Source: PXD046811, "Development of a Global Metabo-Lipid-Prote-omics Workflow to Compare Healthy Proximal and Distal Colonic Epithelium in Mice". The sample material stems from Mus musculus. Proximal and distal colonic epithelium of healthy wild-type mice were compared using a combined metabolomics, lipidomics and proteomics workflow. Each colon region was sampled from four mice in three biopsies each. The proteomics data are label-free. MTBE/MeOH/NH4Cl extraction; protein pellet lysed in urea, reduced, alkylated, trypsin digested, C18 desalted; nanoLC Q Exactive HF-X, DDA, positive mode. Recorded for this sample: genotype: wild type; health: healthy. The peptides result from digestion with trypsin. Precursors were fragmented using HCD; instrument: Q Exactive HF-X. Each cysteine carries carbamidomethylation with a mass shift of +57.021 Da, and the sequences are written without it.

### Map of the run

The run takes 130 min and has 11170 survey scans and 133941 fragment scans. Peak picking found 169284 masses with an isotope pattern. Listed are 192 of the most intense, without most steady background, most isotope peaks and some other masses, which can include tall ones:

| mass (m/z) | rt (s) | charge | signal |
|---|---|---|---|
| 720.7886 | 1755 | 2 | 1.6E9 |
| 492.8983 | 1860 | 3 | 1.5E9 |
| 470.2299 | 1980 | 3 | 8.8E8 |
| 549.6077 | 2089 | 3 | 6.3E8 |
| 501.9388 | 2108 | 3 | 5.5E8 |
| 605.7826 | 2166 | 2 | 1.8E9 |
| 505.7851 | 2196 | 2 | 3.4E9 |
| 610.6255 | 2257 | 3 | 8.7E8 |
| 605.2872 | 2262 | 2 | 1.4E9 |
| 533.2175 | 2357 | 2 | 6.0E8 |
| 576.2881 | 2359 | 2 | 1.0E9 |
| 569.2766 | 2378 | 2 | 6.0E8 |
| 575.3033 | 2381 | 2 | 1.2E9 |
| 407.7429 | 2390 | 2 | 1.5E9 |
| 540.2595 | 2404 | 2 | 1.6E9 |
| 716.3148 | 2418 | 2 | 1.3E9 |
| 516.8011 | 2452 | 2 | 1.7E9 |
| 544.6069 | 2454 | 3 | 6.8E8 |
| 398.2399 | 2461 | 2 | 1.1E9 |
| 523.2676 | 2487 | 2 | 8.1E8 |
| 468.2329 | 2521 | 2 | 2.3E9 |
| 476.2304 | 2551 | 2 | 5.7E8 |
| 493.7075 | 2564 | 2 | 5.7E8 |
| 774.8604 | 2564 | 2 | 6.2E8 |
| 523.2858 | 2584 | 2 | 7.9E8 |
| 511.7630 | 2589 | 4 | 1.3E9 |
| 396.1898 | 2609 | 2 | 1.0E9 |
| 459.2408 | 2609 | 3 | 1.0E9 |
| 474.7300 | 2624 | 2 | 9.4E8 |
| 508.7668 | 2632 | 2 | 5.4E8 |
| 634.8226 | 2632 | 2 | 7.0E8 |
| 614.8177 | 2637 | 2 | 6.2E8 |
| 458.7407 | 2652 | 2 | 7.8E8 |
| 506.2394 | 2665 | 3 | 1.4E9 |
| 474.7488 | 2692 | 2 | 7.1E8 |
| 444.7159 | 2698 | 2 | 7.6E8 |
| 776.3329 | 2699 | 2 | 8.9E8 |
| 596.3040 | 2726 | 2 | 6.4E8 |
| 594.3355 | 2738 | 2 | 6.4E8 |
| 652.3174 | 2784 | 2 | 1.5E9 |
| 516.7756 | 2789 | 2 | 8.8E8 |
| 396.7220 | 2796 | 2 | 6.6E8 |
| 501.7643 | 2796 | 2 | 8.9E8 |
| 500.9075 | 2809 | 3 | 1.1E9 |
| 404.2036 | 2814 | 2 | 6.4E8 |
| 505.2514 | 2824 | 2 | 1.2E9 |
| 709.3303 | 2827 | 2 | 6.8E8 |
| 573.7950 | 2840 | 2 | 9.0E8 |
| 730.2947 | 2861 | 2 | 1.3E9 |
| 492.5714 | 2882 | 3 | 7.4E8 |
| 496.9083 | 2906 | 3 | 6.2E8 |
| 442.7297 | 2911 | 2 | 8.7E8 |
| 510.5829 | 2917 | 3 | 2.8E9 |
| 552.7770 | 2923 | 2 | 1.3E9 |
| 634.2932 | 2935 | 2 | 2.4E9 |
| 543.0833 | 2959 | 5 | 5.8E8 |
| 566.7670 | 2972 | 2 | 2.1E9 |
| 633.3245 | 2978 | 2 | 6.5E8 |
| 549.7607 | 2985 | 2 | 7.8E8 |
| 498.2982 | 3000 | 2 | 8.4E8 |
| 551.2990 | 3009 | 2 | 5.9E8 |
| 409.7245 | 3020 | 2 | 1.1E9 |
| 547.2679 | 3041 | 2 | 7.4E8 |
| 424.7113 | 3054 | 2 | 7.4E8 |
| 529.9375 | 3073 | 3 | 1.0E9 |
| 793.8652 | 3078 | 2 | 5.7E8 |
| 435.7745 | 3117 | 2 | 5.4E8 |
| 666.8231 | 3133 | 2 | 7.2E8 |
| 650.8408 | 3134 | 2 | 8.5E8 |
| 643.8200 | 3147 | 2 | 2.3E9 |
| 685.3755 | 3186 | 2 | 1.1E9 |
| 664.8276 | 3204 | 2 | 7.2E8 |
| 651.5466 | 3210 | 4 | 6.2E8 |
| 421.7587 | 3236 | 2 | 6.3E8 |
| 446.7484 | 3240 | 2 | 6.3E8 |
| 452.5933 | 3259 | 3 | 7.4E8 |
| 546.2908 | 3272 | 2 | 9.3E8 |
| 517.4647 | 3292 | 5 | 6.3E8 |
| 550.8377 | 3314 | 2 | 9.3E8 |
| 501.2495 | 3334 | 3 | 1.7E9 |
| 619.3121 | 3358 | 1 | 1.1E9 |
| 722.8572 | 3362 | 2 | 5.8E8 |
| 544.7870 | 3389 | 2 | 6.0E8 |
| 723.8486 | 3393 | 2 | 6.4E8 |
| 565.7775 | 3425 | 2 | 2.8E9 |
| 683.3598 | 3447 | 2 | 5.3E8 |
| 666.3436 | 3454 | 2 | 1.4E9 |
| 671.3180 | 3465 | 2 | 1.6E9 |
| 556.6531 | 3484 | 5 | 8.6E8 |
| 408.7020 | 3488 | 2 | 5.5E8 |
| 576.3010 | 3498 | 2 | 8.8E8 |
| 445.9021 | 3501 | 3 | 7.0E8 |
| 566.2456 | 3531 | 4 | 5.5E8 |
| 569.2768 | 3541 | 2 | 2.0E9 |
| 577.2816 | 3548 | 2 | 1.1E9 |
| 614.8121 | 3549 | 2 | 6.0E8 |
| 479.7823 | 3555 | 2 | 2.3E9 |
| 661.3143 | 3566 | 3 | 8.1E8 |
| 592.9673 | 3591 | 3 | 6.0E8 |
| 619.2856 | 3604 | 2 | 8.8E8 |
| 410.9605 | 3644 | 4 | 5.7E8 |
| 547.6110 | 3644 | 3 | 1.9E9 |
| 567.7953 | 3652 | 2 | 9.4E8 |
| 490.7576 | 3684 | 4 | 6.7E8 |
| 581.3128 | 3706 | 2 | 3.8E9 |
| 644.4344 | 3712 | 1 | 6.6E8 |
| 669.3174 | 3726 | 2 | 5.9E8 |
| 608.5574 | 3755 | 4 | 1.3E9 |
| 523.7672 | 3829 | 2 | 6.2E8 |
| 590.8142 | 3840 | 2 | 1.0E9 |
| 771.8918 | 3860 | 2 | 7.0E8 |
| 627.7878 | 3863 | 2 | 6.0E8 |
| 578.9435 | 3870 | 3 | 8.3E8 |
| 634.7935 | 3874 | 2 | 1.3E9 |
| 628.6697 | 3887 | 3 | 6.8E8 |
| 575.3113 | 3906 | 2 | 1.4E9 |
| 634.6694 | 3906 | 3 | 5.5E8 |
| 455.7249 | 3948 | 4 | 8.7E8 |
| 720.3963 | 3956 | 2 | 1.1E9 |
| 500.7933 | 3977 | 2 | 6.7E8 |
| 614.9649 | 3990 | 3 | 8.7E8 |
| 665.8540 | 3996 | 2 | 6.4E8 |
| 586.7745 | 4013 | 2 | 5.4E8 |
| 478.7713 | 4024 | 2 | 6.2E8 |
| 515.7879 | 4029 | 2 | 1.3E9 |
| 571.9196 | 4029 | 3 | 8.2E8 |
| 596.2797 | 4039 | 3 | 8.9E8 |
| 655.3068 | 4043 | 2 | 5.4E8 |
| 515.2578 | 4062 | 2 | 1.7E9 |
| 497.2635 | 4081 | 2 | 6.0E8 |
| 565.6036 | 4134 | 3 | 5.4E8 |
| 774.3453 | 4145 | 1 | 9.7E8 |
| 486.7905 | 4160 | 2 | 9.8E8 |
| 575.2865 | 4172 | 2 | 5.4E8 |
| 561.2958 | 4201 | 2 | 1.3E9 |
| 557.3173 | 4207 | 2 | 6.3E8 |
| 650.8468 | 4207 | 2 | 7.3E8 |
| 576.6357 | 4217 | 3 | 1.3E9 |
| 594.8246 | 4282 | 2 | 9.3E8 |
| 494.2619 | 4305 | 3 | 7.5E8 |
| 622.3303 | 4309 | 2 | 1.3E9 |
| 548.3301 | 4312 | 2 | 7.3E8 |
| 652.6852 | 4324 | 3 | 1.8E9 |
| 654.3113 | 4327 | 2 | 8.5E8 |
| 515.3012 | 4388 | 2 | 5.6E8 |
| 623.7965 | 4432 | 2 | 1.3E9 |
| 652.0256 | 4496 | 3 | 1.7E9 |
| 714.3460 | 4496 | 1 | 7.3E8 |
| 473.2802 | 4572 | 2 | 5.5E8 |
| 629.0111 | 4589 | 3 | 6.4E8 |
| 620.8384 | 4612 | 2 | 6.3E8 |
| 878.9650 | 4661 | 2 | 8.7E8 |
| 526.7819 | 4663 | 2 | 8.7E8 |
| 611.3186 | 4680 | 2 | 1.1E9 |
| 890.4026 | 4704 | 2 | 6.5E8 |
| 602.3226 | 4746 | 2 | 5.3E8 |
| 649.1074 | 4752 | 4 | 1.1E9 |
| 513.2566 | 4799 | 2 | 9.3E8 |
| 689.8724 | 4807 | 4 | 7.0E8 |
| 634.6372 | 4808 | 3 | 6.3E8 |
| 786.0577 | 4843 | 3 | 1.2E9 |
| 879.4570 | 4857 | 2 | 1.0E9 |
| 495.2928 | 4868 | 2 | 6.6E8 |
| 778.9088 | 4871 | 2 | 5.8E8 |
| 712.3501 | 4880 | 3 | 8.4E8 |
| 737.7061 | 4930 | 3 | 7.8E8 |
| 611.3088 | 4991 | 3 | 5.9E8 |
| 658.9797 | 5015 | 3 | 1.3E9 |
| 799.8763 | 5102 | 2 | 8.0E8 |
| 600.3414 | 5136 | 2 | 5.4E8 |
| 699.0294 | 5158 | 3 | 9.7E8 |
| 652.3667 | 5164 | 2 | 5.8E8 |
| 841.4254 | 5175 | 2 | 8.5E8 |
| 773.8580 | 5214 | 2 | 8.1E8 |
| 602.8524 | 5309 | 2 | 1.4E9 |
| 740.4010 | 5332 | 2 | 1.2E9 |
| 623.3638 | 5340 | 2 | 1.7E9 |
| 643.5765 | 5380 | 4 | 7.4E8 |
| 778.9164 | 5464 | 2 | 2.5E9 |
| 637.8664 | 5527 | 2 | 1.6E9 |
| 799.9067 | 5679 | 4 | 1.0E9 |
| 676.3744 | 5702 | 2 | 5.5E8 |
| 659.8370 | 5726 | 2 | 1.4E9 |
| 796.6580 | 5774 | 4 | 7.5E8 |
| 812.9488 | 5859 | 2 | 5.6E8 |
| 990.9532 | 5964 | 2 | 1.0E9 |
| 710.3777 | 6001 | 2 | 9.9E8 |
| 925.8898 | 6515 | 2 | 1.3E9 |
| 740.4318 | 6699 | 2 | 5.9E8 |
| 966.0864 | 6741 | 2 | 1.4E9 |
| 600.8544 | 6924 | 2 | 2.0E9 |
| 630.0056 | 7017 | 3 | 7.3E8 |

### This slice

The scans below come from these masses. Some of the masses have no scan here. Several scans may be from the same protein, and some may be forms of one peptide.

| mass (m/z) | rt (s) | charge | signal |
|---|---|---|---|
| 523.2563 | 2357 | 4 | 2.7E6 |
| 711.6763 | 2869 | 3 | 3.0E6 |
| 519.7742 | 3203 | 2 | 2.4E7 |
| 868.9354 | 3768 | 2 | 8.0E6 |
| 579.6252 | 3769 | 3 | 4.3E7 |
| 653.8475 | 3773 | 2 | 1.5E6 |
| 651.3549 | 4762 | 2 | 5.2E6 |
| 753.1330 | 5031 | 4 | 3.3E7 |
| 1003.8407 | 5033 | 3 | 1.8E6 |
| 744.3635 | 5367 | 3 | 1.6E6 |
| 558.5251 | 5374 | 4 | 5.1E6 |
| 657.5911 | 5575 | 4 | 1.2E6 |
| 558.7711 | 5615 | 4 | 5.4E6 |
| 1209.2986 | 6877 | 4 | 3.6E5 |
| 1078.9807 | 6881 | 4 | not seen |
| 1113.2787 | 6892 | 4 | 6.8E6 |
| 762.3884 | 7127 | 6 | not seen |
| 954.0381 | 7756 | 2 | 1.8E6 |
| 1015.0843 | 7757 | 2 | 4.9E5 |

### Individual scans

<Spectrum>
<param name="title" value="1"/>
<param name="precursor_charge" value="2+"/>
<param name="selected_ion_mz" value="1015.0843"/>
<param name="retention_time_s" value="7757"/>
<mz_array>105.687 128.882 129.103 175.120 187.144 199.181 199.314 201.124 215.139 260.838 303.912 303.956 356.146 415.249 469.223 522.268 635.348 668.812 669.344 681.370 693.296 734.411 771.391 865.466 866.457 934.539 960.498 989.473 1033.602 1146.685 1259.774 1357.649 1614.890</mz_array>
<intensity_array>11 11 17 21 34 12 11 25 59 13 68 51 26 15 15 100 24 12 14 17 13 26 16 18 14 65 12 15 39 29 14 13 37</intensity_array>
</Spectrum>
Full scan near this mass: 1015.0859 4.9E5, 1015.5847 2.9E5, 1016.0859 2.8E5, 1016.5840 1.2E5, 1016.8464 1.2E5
Fragment ions:
m/z 175.12: y1
m/z 187.14: a2
m/z 201.12: internal LS
m/z 215.14: b2
m/z 356.15: internal PEE
m/z 415.25: b4
m/z 522.27: y4
m/z 635.35: y5
m/z 734.41: y6
m/z 865.47: b8-H2O
m/z 934.54: y8
m/z 1033.60: y9
m/z 1146.69: y10
m/z 1259.77: y11
m/z 1614.89: y14
Possible peptides: {"TLLSPEEILVSIVIPYSR": "very high"}
Protein: Xanthine dehydrogenase/oxidase (Xdh, Q00519)

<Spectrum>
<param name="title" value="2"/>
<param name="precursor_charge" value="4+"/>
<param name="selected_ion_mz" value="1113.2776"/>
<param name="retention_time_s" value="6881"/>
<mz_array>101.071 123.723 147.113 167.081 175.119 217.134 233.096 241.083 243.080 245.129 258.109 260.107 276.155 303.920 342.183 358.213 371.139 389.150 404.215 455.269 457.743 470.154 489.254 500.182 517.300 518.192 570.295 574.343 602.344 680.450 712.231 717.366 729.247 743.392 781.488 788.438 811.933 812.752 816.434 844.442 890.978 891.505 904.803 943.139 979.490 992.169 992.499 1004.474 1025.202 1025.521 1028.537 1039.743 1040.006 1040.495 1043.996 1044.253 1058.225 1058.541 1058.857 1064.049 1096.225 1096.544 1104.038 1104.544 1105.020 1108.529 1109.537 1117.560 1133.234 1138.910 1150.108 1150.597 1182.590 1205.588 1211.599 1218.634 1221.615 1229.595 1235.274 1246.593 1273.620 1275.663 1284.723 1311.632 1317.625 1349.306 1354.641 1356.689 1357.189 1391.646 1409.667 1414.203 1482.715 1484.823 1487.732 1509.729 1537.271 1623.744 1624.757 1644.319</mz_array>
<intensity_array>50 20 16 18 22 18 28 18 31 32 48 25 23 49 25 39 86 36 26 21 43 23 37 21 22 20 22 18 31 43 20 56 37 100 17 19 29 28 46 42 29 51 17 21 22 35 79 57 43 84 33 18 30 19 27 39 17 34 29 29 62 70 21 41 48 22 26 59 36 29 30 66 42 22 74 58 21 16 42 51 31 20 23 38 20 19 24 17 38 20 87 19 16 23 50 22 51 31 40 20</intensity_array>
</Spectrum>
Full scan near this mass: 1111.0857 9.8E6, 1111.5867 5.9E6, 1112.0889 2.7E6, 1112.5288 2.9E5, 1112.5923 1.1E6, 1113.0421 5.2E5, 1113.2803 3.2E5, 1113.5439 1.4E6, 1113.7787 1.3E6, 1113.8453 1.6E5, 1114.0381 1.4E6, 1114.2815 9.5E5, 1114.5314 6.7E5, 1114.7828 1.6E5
Fragment ions:
m/z 101.07: Q immonium
m/z 175.12: y1
m/z 233.10: a2
m/z 243.08: b2-H2O
m/z 371.14: b3-H2O
m/z 389.15: b3
m/z 457.74: y8²⁺
m/z 500.18: b4-H2O
m/z 518.19: b4
m/z 729.25: b6-H2O
m/z 743.39: y21³⁺
m/z 811.93: y15²⁺
m/z 812.75: y23³⁺
m/z 890.98: y17²⁺
m/z 904.80: y25³⁺
m/z 943.14: y26³⁺
m/z 992.17: y27³⁺
m/z 992.50: y27³⁺ 13C
m/z 1025.20: y28³⁺
m/z 1025.52: y9-H2O
m/z 1028.54: y19²⁺
m/z 1058.23: y29³⁺
m/z 1064.05: y20²⁺
m/z 1096.23: y30³⁺
m/z 1138.91: y31³⁺
m/z 1150.11: y22²⁺
m/z 1182.59: y32³⁺
m/z 1211.60: y33³⁺
m/z 1218.63: y23²⁺
m/z 1235.27: y34³⁺
m/z 1273.62: y35³⁺
m/z 1311.63: y36³⁺
m/z 1354.64: y37³⁺
m/z 1356.69: y25²⁺
m/z 1357.19: y25²⁺ 13C
m/z 1414.20: y26²⁺
m/z 1487.73: y27²⁺
m/z 1537.27: y28²⁺
Possible peptides: {"EMQENDASMQNVVFDYLHATAFQGTPLAQAVEGPSENVRR": "very high"}
Protein: Cytochrome b-c1 complex subunit 1, mitochondrial (Uqcrc1, Q9CZ13)

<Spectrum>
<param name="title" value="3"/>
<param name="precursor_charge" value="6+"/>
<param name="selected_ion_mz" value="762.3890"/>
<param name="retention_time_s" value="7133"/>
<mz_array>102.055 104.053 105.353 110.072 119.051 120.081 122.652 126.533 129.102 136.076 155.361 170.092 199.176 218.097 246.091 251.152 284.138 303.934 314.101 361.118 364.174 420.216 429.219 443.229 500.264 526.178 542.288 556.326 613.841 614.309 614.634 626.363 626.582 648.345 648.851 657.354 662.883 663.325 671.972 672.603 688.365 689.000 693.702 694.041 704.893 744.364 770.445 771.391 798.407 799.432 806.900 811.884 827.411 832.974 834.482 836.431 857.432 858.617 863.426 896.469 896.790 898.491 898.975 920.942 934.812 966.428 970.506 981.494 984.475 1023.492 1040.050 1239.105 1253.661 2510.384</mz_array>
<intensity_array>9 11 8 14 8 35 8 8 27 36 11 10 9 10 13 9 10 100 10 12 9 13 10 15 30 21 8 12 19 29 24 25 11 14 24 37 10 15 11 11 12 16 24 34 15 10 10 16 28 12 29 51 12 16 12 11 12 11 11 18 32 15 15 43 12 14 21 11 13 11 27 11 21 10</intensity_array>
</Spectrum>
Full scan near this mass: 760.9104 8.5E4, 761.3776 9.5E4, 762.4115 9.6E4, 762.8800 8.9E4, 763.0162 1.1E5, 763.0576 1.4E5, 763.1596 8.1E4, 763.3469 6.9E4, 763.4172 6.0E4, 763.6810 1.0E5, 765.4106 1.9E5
Fragment ions:
m/z 102.06: E immonium
m/z 104.05: M immonium
m/z 110.07: H immonium
m/z 120.08: F immonium
m/z 136.08: Y immonium
m/z 251.15: b2
m/z 361.12: internal CEA
m/z 443.23: internal PPFT
m/z 500.26: y4
m/z 556.33: b9²⁺
m/z 613.84: b10²⁺
m/z 648.35: b11-H2O²⁺
m/z 648.85: b11-NH3²⁺
m/z 657.35: b11²⁺
m/z 663.33: y5
m/z 689.00: y18³⁺
m/z 704.89: b12-H2O²⁺
m/z 770.45: b13²⁺
m/z 811.88: y14²⁺
m/z 984.48: y17²⁺
Possible peptides: {"HILRPYLAFDSILCEALQHNLPPFTPPPHTEDSVYPMPR": "high"}
Protein: Nuclear cap-binding protein subunit 1 (Ncbp1, Q3UYV9)

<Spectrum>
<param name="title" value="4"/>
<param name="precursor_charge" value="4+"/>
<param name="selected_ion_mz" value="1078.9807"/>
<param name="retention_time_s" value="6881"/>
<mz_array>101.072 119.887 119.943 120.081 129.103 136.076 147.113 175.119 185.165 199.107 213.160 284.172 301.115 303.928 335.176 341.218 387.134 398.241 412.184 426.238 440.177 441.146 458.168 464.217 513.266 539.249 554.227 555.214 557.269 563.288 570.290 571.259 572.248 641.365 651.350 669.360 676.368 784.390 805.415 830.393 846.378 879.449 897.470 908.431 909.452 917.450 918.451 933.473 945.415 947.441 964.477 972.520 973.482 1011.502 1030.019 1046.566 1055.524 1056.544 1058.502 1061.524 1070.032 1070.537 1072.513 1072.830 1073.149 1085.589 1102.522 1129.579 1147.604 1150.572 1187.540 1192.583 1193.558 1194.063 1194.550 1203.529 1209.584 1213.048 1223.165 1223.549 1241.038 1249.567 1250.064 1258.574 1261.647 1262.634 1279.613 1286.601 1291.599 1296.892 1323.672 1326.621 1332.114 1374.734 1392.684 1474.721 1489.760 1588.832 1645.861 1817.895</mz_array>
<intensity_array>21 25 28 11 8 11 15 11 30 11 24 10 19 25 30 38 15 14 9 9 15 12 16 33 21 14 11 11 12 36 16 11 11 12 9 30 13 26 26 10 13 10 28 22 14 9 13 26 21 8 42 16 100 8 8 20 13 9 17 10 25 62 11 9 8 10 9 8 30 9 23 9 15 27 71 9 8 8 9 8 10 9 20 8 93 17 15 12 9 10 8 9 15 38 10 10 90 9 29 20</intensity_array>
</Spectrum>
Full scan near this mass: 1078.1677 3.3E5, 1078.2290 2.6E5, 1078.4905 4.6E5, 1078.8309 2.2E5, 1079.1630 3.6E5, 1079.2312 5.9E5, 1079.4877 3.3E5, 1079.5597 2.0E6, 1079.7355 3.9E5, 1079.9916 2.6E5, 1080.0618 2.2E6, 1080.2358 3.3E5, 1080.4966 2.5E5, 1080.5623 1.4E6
Fragment ions:
m/z 120.08: F immonium
m/z 129.10: y1-H2O
m/z 136.08: Y immonium
m/z 147.11: y1
m/z 199.11: b2
m/z 284.17: y2
m/z 426.24: b4
m/z 539.25: y5-H2O
m/z 557.27: y5
m/z 830.39: y7
m/z 945.42: y8
m/z 1058.50: y9
m/z 1187.54: y10
m/z 1203.53: b21-H2O²⁺
m/z 1241.04: b22²⁺
m/z 1286.60: y11
Possible peptides: {"TPNLGYSFETNSGNPFHYFSYGVACSEVEIDCLTGDHK": "high"}
Protein: Xanthine dehydrogenase/oxidase (Xdh, Q00519)
Likely interfering peptide: VIQGDGVDINTLQEIVEGMK, 2+, precursor 1079.56. Ions: b2 213.16, y3 335.18, b3 341.22, b4 398.24, y4 464.22, b5 513.27, y5 563.29, b6 570.29, b7 669.36, y6 676.37, b8 784.39, y7 805.42, b9 897.47, y8 933.47, y10 1147.60, y11 1261.65, y12 1374.73, y13 1489.76, y14 1588.83, y15 1645.86, y17 1817.90

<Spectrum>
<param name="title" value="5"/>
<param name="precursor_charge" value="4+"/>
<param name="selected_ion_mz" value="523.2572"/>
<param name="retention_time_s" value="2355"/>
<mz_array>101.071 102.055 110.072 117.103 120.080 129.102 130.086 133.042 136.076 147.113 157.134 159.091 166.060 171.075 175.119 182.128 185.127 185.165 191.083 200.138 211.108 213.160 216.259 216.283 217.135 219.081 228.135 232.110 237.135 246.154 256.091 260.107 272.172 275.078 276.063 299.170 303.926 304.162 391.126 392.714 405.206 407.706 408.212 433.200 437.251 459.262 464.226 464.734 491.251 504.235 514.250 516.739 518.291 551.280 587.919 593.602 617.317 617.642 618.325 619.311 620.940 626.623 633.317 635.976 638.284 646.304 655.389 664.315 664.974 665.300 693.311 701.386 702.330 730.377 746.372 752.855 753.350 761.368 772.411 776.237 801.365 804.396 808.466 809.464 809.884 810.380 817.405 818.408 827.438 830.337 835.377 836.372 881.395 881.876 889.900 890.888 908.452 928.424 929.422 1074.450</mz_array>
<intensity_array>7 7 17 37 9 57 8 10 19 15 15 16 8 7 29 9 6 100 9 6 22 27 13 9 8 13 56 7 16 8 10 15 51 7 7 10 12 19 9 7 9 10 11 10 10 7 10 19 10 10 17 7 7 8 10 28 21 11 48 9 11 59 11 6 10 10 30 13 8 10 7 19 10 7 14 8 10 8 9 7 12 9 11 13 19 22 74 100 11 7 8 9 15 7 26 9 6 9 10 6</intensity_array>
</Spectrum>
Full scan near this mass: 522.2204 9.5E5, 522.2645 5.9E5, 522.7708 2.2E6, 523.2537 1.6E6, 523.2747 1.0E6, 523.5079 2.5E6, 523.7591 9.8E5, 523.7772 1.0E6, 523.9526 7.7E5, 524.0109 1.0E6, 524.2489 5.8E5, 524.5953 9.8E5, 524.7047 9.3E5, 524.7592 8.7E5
Fragment ions:
m/z 101.07: Q immonium
m/z 102.06: E immonium
m/z 133.04: C(cam) immonium
m/z 159.09: W immonium
m/z 175.12: y1
m/z 185.17: a2
m/z 213.16: b2
m/z 304.16: y2
m/z 433.20: y3
m/z 516.74: y8²⁺
m/z 593.60: y14³⁺
m/z 618.33: y5
m/z 626.62: y15³⁺
m/z 638.28: y10²⁺
m/z 664.32: y16³⁺
m/z 702.33: y11²⁺
m/z 752.86: y12²⁺
m/z 753.35: y12²⁺ 13C
m/z 801.37: y13-NH3²⁺
m/z 804.40: y6
m/z 809.88: y13²⁺
m/z 810.38: y13²⁺ 13C
m/z 881.40: y14-NH3²⁺
m/z 889.90: y14²⁺
Possible peptides: {"VIVCNTKQDNNWGKEER": "very high"}
Protein: Galectin-3 (Lgals3, P16110)

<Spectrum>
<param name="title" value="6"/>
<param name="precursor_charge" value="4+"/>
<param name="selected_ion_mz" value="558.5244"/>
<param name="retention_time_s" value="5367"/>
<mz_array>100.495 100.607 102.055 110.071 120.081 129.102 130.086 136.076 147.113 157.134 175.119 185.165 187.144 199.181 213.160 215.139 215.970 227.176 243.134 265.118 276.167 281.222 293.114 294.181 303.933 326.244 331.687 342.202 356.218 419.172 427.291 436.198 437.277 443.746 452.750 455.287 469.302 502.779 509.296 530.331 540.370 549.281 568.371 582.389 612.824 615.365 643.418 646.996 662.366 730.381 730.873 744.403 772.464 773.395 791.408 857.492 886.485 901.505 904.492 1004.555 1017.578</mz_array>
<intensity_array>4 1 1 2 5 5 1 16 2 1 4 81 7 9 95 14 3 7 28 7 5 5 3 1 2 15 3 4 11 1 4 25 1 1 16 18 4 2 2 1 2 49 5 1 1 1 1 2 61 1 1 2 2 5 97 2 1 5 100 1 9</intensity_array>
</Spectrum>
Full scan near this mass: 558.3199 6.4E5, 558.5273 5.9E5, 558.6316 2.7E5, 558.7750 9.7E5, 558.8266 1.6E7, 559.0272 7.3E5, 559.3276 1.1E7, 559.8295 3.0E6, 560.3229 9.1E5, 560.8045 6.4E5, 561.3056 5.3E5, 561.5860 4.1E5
Fragment ions:
m/z 102.06: E immonium
m/z 110.07: H immonium
m/z 120.08: F immonium
m/z 129.10: y1-H2O
m/z 130.09: y1-NH3
m/z 136.08: Y immonium
m/z 147.11: y1
m/z 265.12: a2
m/z 293.11: b2
m/z 294.18: y2
m/z 502.78: y8²⁺
m/z 612.82: y10²⁺
m/z 615.37: y5
m/z 647.00: y17³⁺
m/z 744.40: y6
m/z 857.49: y7
m/z 1004.56: y8
Possible peptides: {"YETEKNNGAGYFLEHLAFK": "high"}
Protein: Cytochrome b-c1 complex subunit 1, mitochondrial (Uqcrc1, Q9CZ13)
Likely interfering peptide: VLIEILCTR, 2+, precursor 558.83. Ions: y1 175.12, b2 213.16, y2 276.17, b3 326.24, y3 436.20, b4 455.29, y4 549.28, b5 568.37, y5 662.37, y6 791.41, y7 904.49, y8 1017.58

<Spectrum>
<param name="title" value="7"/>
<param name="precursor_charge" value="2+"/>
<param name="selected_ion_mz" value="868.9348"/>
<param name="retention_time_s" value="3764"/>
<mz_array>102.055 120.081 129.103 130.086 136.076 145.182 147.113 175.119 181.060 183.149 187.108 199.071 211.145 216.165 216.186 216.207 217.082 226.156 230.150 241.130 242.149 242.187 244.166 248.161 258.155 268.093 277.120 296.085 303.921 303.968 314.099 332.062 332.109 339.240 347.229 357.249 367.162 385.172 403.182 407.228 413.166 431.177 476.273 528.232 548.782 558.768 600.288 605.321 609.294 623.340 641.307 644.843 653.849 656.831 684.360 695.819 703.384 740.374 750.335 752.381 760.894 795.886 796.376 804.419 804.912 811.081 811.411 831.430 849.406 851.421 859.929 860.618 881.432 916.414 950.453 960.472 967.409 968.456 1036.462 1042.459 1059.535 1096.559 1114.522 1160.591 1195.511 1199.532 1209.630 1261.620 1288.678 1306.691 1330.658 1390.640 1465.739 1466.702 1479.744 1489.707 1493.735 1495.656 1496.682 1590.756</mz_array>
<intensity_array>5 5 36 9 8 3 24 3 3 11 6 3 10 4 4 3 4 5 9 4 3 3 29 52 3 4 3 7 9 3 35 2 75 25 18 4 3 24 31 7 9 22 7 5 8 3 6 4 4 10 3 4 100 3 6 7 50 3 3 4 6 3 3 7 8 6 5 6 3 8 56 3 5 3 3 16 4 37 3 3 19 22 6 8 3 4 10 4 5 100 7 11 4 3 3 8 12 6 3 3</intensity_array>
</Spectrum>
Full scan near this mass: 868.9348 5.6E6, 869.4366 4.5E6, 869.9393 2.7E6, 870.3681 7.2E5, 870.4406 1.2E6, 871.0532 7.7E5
Fragment ions:
m/z 102.06: a1
m/z 120.08: F immonium
m/z 129.10: y1-H2O
m/z 130.09: y1-NH3
m/z 147.11: y1
m/z 183.15: internal PL-CO
m/z 199.07: b2-H2O
m/z 211.15: internal PL
m/z 217.08: b2
m/z 230.15: y2-H2O
m/z 242.19: internal LK
m/z 248.16: y2
m/z 277.12: internal EF
m/z 314.10: b3-H2O
m/z 332.11: b3
m/z 339.24: internal PLK
m/z 347.23: y3
m/z 403.18: a4
m/z 413.17: b4-H2O
m/z 431.18: b4
m/z 476.27: y4
m/z 528.23: b5
m/z 548.78: y9²⁺
m/z 605.32: y10²⁺
m/z 623.34: y5
m/z 641.31: b6
m/z 644.84: y11-H2O²⁺
m/z 653.85: y11²⁺
m/z 684.36: internal PLKSEE
m/z 695.82: b12²⁺
m/z 703.38: y12²⁺
m/z 752.38: y6
m/z 760.89: y13²⁺
m/z 795.89: b14²⁺
m/z 804.42: y14²⁺
m/z 859.93: precursor-H2O²⁺
m/z 881.43: y7
m/z 950.45: y8-H2O
m/z 968.46: y8
m/z 1096.56: y9
m/z 1114.52: b10
m/z 1209.63: y10
m/z 1288.68: y11-H2O
m/z 1306.69: y11
m/z 1390.64: b12
m/z 1489.71: b13
m/z 1590.76: b14
Possible peptides: {"ESDVPLKSEEFEVTK": "very high"}
Protein: Myeloid-derived growth factor (Mydgf, Q9CPT4)
Likely interfering peptide: TRPPEGYDTVTLYPK, 2+, precursor 868.95. Ions: y2 244.17, b2 258.16, y3 407.23, b8 916.41, b12 1330.66, y13 1479.74, b13 1493.74

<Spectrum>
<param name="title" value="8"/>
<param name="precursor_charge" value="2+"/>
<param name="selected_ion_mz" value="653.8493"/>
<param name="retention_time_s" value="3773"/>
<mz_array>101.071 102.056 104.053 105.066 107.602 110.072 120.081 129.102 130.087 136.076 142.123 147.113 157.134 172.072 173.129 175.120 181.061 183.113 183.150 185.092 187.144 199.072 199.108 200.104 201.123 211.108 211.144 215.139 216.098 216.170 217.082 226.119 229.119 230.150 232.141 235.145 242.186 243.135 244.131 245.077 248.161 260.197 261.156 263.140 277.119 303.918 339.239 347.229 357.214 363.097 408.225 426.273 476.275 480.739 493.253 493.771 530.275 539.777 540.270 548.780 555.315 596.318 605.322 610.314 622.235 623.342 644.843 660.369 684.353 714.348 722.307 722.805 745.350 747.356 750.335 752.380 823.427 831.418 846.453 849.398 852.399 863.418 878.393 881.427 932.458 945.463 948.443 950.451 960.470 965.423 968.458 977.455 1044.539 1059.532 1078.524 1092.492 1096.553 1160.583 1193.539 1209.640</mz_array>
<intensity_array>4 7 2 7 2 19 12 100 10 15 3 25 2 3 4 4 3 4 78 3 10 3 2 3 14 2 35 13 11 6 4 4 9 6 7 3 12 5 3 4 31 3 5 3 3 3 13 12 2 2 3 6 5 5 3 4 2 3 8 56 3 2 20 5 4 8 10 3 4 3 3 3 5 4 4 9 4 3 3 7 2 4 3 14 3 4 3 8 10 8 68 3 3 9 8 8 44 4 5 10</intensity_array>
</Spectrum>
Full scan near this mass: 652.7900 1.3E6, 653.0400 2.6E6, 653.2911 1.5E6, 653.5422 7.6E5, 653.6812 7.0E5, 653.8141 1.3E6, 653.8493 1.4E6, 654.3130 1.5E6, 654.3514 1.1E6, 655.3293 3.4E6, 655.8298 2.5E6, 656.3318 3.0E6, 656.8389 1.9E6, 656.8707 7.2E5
Against scan 7, the neutral mass is about 430.17 Da lighter. The peaks in common include scan 7's y5, y6, y7, y8, y9, y9²⁺, y10 and y10²⁺. Moved by the same mass, divided by the ion's charge: that scan's b10 to 684.35 (b6 here), b12 to 960.47 (b8 here), b12²⁺ to 480.74 (b8²⁺ here), b13 to 1059.53 (b9 here), b14 to 1160.58 (b10 here).
Fragment ions:
m/z 102.06: E immonium
m/z 120.08: F immonium
m/z 129.10: y1-H2O
m/z 130.09: y1-NH3
m/z 147.11: y1
m/z 173.13: internal VT-CO
m/z 183.11: internal VT-H2O
m/z 183.15: a2
m/z 199.07: internal SE-H2O
m/z 201.12: internal VT
m/z 211.11: internal EV-H2O
m/z 211.14: b2
m/z 217.08: internal SE
m/z 229.12: internal EV
m/z 230.15: y2-H2O
m/z 242.19: internal LK
m/z 248.16: y2
m/z 277.12: internal EF
m/z 339.24: b3
m/z 347.23: y3
m/z 426.27: b4
m/z 476.28: y4
m/z 480.74: b8²⁺
m/z 530.28: b9²⁺
m/z 539.78: y9-H2O²⁺
m/z 540.27: y9-NH3²⁺
m/z 548.78: y9²⁺
m/z 555.32: b5
m/z 596.32: y10-H2O²⁺
m/z 605.32: y10²⁺
m/z 623.34: y5
m/z 644.84: precursor-H2O²⁺
m/z 684.35: b6
m/z 752.38: y6
m/z 831.42: b7
m/z 863.42: y7-H2O
m/z 881.43: y7
m/z 950.45: y8-H2O
m/z 960.47: b8
m/z 968.46: y8
m/z 1059.53: b9
m/z 1096.55: y9
m/z 1160.58: b10
m/z 1209.64: y10
Possible peptides: {"PLKSEEFEVTK": "very high"}
Protein: Myeloid-derived growth factor (Mydgf, Q9CPT4)

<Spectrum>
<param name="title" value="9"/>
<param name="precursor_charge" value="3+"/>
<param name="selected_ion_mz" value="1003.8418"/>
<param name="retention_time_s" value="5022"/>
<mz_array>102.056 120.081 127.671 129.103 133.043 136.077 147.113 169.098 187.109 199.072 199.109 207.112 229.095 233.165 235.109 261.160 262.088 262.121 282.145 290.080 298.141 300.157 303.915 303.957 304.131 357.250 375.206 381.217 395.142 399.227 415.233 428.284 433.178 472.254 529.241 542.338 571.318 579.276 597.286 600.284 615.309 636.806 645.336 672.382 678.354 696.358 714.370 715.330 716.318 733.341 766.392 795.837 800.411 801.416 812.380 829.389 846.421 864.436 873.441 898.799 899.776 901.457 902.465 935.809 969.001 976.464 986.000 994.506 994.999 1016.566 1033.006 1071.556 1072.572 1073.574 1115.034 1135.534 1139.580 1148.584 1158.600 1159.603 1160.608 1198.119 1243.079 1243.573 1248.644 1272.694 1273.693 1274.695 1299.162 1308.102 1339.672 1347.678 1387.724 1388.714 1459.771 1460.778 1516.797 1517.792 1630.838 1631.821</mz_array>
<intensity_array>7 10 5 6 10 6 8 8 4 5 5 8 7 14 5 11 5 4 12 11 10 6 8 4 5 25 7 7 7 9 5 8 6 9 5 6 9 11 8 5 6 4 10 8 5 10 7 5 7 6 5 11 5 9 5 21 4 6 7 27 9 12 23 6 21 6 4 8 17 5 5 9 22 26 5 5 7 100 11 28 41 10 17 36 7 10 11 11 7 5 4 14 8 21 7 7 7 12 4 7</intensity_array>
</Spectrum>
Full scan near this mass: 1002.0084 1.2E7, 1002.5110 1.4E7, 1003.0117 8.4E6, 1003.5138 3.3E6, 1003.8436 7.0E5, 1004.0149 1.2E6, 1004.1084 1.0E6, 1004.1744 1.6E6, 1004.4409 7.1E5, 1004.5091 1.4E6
Fragment ions:
m/z 102.06: E immonium
m/z 120.08: F immonium
m/z 129.10: y1-H2O
m/z 147.11: y1
m/z 169.10: b2-H2O
m/z 187.11: b2
m/z 261.16: y2
m/z 282.15: internal PTT-H2O
m/z 298.14: b3-H2O
m/z 300.16: internal PTT
m/z 399.23: internal PTTV
m/z 415.23: y4
m/z 472.25: y5
m/z 571.32: y6
m/z 597.29: b6-H2O
m/z 615.31: b6
m/z 636.81: y12²⁺
m/z 696.36: b7-H2O
m/z 714.37: b7
m/z 898.80: y26³⁺
m/z 969.00: y19²⁺
m/z 1135.53: y11
m/z 1139.58: y22-H2O²⁺
m/z 1148.58: y22²⁺
m/z 1198.12: y23²⁺
m/z 1248.64: y24²⁺
m/z 1299.16: y25²⁺
m/z 1347.68: y26²⁺
Possible peptides: {"VSEPTTVPFDVRPGGVVHSFSQDVGPGNK": "very high"}
Protein: Myeloid-derived growth factor (Mydgf, Q9CPT4)

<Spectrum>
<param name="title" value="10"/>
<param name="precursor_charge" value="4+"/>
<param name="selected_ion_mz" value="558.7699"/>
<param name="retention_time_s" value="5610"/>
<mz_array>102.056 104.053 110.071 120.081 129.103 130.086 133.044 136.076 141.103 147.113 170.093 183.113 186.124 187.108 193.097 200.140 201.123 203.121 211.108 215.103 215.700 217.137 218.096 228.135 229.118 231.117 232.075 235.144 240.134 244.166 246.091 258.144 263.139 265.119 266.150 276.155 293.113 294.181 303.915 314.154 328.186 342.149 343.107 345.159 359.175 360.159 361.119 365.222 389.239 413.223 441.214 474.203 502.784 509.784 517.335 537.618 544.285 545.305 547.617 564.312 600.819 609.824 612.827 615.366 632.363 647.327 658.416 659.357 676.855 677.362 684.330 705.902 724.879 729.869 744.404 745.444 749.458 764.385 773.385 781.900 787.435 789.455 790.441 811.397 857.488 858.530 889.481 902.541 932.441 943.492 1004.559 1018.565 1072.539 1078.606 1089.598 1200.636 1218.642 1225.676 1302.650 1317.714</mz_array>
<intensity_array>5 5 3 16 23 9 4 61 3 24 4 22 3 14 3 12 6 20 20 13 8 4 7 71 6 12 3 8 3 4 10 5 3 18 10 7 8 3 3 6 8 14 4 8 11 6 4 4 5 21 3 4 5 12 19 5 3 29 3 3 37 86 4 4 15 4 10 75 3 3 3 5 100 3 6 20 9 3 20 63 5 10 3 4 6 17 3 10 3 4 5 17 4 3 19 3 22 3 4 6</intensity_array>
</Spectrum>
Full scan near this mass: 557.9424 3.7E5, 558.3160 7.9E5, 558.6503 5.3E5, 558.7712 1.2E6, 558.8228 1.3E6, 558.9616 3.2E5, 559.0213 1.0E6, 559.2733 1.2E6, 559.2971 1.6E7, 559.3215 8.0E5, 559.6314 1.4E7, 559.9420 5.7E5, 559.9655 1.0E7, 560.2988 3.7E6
Compared with scan 6, the neutral mass is about 0.98 Da heavier. Shared peaks include that scan's y1, y2, y5, y6, y7, y8, y8²⁺ and y10²⁺. Moved by the same mass, divided by the ion's charge: that scan's y17³⁺ to 647.33.
Fragment ions:
m/z 102.06: E immonium
m/z 110.07: H immonium
m/z 120.08: F immonium
m/z 129.10: y1-H2O
m/z 130.09: y1-NH3
m/z 136.08: Y immonium
m/z 147.11: y1
m/z 183.11: y3²⁺
m/z 265.12: a2
m/z 293.11: b2
m/z 294.18: y2
m/z 365.22: y3
m/z 502.78: y8²⁺
m/z 612.83: y10²⁺
m/z 615.37: y5
m/z 647.33: y17³⁺
m/z 676.86: y12²⁺
m/z 677.36: y12²⁺ 13C
m/z 744.40: y6
m/z 857.49: y7
m/z 1004.56: y8
Possible peptides: {"YETEKNN[Deamidated]GAGYFLEHLAFK": "moderate", "YETEKN[Deamidated]NGAGYFLEHLAFK": "very low"}
Protein: Cytochrome b-c1 complex subunit 1, mitochondrial (Uqcrc1, Q9CZ13)

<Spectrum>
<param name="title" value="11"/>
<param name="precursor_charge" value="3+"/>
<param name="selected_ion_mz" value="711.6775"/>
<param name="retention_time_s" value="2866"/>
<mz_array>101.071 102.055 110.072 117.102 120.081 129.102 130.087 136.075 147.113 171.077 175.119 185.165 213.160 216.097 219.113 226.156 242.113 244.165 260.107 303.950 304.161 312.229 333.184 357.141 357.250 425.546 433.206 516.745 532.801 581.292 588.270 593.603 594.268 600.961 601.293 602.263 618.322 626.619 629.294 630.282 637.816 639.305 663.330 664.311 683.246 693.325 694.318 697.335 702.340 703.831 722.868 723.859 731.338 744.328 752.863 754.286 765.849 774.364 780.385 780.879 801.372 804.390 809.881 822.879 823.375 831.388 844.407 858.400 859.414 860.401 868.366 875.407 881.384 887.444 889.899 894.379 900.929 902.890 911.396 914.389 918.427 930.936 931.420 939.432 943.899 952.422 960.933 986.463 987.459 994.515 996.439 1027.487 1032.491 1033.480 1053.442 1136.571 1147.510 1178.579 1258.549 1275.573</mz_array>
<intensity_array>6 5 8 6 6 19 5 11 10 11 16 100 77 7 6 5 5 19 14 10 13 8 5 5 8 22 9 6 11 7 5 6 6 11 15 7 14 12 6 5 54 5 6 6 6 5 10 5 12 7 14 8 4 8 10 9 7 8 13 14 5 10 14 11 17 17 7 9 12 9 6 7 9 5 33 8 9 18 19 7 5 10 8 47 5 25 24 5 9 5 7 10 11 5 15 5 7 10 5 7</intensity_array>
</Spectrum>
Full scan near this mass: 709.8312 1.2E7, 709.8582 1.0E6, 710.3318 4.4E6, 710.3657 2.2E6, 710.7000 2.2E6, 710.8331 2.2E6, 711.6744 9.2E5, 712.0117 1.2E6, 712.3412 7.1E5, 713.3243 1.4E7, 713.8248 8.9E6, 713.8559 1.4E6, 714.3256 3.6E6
Against scan 5, this peptide measures about 43.01 Da heavier. Shared peaks include that scan's b2, y1, y2, y3, y5, y6 and y8²⁺. Moved by the same mass, divided by the ion's charge: that scan's y12²⁺ to 774.36, y13²⁺ to 831.39, y14²⁺ to 911.40.
Fragment ions:
m/z 101.07: Q immonium
m/z 102.06: E immonium
m/z 175.12: y1
m/z 185.17: a2
m/z 213.16: b2
m/z 304.16: y2
m/z 312.23: b3
m/z 433.21: y3
m/z 516.75: y8²⁺
m/z 601.29: y5-NH3
m/z 618.32: y5
m/z 629.29: y10-H2O²⁺
m/z 765.85: y12-NH3²⁺
m/z 774.36: y12²⁺
m/z 804.39: y6
m/z 822.88: y13-NH3²⁺
m/z 823.38: y13-NH3²⁺ 13C
m/z 831.39: y13²⁺
m/z 902.89: y14-NH3²⁺
m/z 911.40: y14²⁺
m/z 918.43: y7
m/z 952.42: y15-NH3²⁺
m/z 960.93: y15²⁺
m/z 1032.49: y8
m/z 1147.51: y9
m/z 1258.55: y10-NH3
m/z 1275.57: y10
Possible peptides: {"VIVCNTK[Carbamyl]QDNNWGKEER": "low", "[Carbamyl]-VIVCNTKQDNNWGKEER": "very low"}
Protein: Galectin-3 (Lgals3, P16110), if the peptide is right

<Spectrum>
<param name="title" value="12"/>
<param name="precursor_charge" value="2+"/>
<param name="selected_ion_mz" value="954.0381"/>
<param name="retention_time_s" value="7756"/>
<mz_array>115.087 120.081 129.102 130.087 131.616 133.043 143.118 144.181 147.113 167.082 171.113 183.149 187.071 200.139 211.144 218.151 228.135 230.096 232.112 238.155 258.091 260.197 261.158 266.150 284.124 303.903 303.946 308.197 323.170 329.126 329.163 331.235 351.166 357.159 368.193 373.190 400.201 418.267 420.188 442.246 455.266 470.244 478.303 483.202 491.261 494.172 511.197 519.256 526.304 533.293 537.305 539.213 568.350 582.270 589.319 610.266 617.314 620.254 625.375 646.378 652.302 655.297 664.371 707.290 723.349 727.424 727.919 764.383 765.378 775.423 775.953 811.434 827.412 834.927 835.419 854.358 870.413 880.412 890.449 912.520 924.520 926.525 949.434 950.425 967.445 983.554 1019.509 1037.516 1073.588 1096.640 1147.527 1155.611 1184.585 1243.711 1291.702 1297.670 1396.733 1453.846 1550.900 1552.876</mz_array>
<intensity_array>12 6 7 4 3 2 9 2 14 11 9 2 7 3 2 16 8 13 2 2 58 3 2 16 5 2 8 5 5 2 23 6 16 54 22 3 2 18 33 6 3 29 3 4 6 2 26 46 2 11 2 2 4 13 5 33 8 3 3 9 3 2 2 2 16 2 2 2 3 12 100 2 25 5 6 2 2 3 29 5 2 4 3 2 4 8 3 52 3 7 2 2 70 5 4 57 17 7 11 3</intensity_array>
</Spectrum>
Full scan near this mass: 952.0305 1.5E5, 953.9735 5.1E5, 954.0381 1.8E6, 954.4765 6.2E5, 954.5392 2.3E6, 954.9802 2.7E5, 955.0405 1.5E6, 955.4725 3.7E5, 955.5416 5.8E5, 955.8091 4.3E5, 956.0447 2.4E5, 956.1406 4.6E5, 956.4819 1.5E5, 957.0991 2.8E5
Fragment ions:
m/z 120.08: F immonium
m/z 129.10: y1-H2O
m/z 130.09: y1-NH3
m/z 143.12: a2
m/z 147.11: y1
m/z 171.11: b2
m/z 200.14: a3
m/z 228.14: b3
m/z 260.20: y2
m/z 331.24: y3
m/z 478.30: y4
m/z 625.38: y5
m/z 664.37: b7
m/z 727.42: y13²⁺
m/z 775.95: y14²⁺
m/z 811.43: b8
m/z 912.52: y8
m/z 924.52: b9
m/z 983.55: y9
m/z 1096.64: y10
m/z 1243.71: y11
m/z 1453.85: y13
m/z 1550.90: y14
Possible peptides: {"AVGEPPLFLASSIFFAIK": "very high"}
Protein: Xanthine dehydrogenase/oxidase (Xdh, Q00519)

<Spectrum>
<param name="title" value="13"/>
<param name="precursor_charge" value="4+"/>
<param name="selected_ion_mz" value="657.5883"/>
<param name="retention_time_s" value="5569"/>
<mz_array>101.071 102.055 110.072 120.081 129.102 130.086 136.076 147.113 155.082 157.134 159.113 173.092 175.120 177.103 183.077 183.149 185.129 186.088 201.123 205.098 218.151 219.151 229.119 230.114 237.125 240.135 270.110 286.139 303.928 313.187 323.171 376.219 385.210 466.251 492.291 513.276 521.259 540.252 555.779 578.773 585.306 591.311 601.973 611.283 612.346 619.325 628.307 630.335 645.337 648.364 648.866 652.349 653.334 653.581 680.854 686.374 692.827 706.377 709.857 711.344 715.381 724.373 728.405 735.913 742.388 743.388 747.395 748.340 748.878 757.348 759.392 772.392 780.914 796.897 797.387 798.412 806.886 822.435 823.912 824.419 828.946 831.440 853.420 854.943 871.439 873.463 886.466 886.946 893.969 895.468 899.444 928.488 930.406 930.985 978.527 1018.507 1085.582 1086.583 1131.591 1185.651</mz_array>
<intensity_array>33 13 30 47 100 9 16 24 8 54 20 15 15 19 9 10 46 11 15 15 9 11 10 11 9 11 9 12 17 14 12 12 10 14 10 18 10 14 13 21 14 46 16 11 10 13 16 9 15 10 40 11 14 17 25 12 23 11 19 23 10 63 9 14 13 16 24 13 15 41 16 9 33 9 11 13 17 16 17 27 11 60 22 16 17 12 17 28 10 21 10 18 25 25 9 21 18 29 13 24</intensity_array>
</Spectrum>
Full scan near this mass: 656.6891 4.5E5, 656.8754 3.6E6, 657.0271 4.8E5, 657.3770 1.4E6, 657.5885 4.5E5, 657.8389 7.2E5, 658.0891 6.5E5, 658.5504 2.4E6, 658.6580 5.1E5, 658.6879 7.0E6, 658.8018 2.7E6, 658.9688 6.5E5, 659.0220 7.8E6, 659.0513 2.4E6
Fragment ions:
m/z 102.06: E immonium
m/z 110.07: H immonium
m/z 136.08: Y immonium
m/z 175.12: y1
m/z 205.10: b4-NH3²⁺
m/z 540.25: b5
m/z 555.78: b10²⁺
m/z 601.97: b17³⁺
m/z 611.28: b6
m/z 645.34: y12²⁺
m/z 653.33: precursor-NH3⁴⁺
m/z 653.58: precursor-NH3⁴⁺ 13C
m/z 709.86: y13²⁺
m/z 711.34: y6
m/z 724.37: b7
m/z 759.39: y14²⁺
m/z 798.41: b15²⁺
m/z 823.91: y15²⁺
m/z 824.42: y7
m/z 853.42: b8
Possible peptides: {"N[Deamidated]RPGNALEKEVESIGAHLNAYSTR": "low", "NRPGN[Deamidated]ALEKEVESIGAHLNAYSTR": "low"}
Protein: Cytochrome b-c1 complex subunit 1, mitochondrial (Uqcrc1, Q9CZ13)

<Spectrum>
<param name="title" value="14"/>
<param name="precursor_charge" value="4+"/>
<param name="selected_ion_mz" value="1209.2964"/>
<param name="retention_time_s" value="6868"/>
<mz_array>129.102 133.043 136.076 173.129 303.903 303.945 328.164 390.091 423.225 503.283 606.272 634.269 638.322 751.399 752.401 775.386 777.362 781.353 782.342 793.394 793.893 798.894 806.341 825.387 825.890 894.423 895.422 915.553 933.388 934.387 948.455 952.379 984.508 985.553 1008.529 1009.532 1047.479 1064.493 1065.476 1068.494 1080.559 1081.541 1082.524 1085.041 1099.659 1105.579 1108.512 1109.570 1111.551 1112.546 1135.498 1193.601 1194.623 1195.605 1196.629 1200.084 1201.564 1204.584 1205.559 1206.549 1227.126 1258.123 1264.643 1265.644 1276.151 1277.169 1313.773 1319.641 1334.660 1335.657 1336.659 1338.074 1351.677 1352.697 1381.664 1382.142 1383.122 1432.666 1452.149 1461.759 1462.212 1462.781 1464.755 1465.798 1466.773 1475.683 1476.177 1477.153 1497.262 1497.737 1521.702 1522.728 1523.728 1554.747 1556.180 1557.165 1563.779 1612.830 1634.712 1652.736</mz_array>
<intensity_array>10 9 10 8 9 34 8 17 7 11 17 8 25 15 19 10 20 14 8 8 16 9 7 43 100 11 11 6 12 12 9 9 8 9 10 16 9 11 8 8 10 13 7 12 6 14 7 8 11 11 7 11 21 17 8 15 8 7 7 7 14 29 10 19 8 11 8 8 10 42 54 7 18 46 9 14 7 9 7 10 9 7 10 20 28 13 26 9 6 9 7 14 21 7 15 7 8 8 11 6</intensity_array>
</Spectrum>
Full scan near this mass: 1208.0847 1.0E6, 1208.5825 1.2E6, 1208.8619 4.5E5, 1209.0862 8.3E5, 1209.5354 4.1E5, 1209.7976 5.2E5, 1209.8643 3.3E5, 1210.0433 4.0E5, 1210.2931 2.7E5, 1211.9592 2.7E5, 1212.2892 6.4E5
Fragment ions: none made
Possible peptides: no peptide assigned

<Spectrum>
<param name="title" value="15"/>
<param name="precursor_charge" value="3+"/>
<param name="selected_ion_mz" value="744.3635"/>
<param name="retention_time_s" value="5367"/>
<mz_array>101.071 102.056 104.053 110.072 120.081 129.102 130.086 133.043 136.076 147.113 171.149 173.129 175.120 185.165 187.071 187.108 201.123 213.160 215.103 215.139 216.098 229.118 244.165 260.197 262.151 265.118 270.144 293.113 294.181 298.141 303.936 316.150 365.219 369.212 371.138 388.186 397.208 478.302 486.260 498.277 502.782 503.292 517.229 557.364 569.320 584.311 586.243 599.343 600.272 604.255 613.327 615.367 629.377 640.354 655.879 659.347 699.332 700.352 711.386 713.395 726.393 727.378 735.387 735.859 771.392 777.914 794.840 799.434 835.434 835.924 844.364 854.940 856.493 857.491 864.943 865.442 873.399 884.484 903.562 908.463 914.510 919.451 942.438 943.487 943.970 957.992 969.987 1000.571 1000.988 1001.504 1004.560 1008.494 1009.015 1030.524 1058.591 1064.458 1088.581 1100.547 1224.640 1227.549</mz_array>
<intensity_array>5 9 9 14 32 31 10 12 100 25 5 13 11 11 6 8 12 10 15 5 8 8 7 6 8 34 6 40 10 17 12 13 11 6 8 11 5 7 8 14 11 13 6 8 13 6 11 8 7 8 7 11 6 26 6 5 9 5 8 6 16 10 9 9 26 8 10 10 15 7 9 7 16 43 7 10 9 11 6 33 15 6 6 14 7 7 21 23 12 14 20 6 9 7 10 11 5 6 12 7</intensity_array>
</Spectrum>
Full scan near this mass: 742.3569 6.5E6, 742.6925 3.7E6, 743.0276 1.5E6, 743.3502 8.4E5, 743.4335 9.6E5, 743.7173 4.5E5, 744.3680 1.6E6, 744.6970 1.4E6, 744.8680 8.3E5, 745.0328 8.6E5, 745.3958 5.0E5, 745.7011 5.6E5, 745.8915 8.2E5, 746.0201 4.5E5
Same neutral mass as scan 6, at another charge and at about the same time. Recurring here: that scan's b2, y1, y2, y5, y7, y8 and y8²⁺.
Fragment ions:
m/z 102.06: E immonium
m/z 110.07: H immonium
m/z 120.08: F immonium
m/z 129.10: y1-H2O
m/z 130.09: y1-NH3
m/z 136.08: Y immonium
m/z 147.11: y1
m/z 265.12: a2
m/z 293.11: b2
m/z 294.18: y2
m/z 365.22: y3
m/z 478.30: y4
m/z 502.78: y8²⁺
m/z 584.31: y9²⁺
m/z 615.37: y5
m/z 726.39: y6-H2O
m/z 727.38: y6-NH3
m/z 854.94: y15²⁺
m/z 857.49: y7
m/z 919.45: y16²⁺
m/z 969.99: y17²⁺
m/z 1004.56: y8
m/z 1064.46: b10
m/z 1224.64: y10
m/z 1227.55: b11
Possible peptides: {"YETEKNNGAGYFLEHLAFK": "very high"}
Protein: Cytochrome b-c1 complex subunit 1, mitochondrial (Uqcrc1, Q9CZ13)

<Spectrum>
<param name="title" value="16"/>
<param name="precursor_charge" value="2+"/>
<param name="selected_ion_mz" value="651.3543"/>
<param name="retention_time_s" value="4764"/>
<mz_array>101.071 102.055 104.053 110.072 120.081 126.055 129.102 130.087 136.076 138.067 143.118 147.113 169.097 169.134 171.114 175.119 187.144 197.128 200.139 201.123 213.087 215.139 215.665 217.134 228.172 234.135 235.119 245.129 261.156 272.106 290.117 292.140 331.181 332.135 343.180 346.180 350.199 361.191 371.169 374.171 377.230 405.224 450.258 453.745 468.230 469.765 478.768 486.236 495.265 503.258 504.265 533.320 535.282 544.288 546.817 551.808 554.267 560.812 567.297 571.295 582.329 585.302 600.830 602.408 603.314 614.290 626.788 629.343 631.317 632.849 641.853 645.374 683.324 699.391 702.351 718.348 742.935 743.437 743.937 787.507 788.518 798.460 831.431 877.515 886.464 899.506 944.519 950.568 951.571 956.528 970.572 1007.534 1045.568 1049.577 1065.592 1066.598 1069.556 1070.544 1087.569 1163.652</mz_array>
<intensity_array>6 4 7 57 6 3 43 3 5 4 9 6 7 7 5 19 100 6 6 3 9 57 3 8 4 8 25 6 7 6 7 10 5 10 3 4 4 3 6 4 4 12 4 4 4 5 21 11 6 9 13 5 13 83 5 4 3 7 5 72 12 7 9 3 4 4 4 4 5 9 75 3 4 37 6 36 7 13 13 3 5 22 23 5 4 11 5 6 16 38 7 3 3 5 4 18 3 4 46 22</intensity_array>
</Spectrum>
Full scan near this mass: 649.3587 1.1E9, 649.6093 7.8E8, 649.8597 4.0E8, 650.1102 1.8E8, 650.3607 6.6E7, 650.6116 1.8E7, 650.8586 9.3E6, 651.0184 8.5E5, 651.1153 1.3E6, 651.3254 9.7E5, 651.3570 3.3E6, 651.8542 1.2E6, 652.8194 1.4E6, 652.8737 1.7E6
Fragment ions:
m/z 104.05: M immonium
m/z 175.12: y1
m/z 187.14: a2
m/z 197.13: b2-H2O
m/z 201.12: internal TV
m/z 215.14: b2
m/z 228.17: internal VK
m/z 272.11: internal MGT-H2O
m/z 290.12: internal MGT
m/z 346.18: b3
m/z 350.20: y6²⁺
m/z 450.26: y8²⁺
m/z 469.77: y9-H2O²⁺
m/z 478.77: y9²⁺
m/z 486.24: b5-H2O
m/z 535.28: y10-H2O²⁺
m/z 544.29: y10²⁺
m/z 554.27: y5-NH3
m/z 571.30: y5
m/z 585.30: b6-H2O
m/z 600.83: y11²⁺
m/z 603.31: b6
m/z 699.39: y6
m/z 798.46: y7
m/z 899.51: y8
m/z 956.53: y9
m/z 1069.56: y10-H2O
m/z 1070.54: y10-NH3
m/z 1087.57: y10
Possible peptides: {"TIMGTVKPNANR": "very high"}
Protein: Galectin-3 (Lgals3, P16110)

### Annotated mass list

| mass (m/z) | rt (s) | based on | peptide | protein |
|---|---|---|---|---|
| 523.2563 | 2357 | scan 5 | VIVCNTKQDNNWGKEER | Lgals3 |
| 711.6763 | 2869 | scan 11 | VIVCNTK[Carbamyl]QDNNWGKEER (uncertain) | Lgals3, if the peptide is right |
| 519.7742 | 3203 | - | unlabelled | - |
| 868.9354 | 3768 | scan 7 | ESDVPLKSEEFEVTK | Mydgf |
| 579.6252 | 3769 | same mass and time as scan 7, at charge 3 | ESDVPLKSEEFEVTK | Mydgf |
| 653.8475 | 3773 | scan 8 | PLKSEEFEVTK | Mydgf |
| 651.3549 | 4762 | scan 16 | TIMGTVKPNANR | Lgals3 |
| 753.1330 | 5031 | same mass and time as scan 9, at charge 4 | VSEPTTVPFDVRPGGVVHSFSQDVGPGNK | Mydgf |
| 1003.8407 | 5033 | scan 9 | VSEPTTVPFDVRPGGVVHSFSQDVGPGNK | Mydgf |
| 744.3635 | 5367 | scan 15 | YETEKNNGAGYFLEHLAFK | Uqcrc1 |
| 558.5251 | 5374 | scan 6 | YETEKNNGAGYFLEHLAFK | Uqcrc1 |
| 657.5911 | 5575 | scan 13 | N[Deamidated]RPGNALEKEVESIGAHLNAYSTR (site uncertain) | Uqcrc1 |
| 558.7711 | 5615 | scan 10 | YETEKNN[Deamidated]GAGYFLEHLAFK (site uncertain) | Uqcrc1 |
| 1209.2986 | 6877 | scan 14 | unlabelled | - |
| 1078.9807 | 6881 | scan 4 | TPNLGYSFETNSGNPFHYFSYGVACSEVEIDCLTGDHK | Xdh |
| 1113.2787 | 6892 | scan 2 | EMQENDASMQNVVFDYLHATAFQGTPLAQAVEGPSENVRR | Uqcrc1 |
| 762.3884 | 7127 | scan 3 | HILRPYLAFDSILCEALQHNLPPFTPPPHTEDSVYPMPR | Ncbp1 |
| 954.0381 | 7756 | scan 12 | AVGEPPLFLASSIFFAIK | Xdh |
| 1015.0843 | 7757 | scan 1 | TLLSPEEILVSIVIPYSR | Xdh |

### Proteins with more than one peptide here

- Scans 1, 4 and 12: 3 peptides of Xanthine dehydrogenase/oxidase (Xdh, Q00519). These scans cover residues 398-415, 1138-1175 and 1261-1278 of its 1335 residues.
- Scans 2, 6, 10, 13 and 15: 3 peptides of Cytochrome b-c1 complex subunit 1, mitochondrial (Uqcrc1, Q9CZ13). These scans cover residues 81-99, 103-126 and 171-210 of its 480 residues.
- Scans 5 and 16: 2 peptides of Galectin-3 (Lgals3, P16110). These scans cover residues 147-158 and 184-200 of its 264 residues. Scan 11 may belong here too.
- Scans 7, 8 and 9: 3 peptides of Myeloid-derived growth factor (Mydgf, Q9CPT4). These scans cover residues 25-53 and 124-138 of its 166 residues.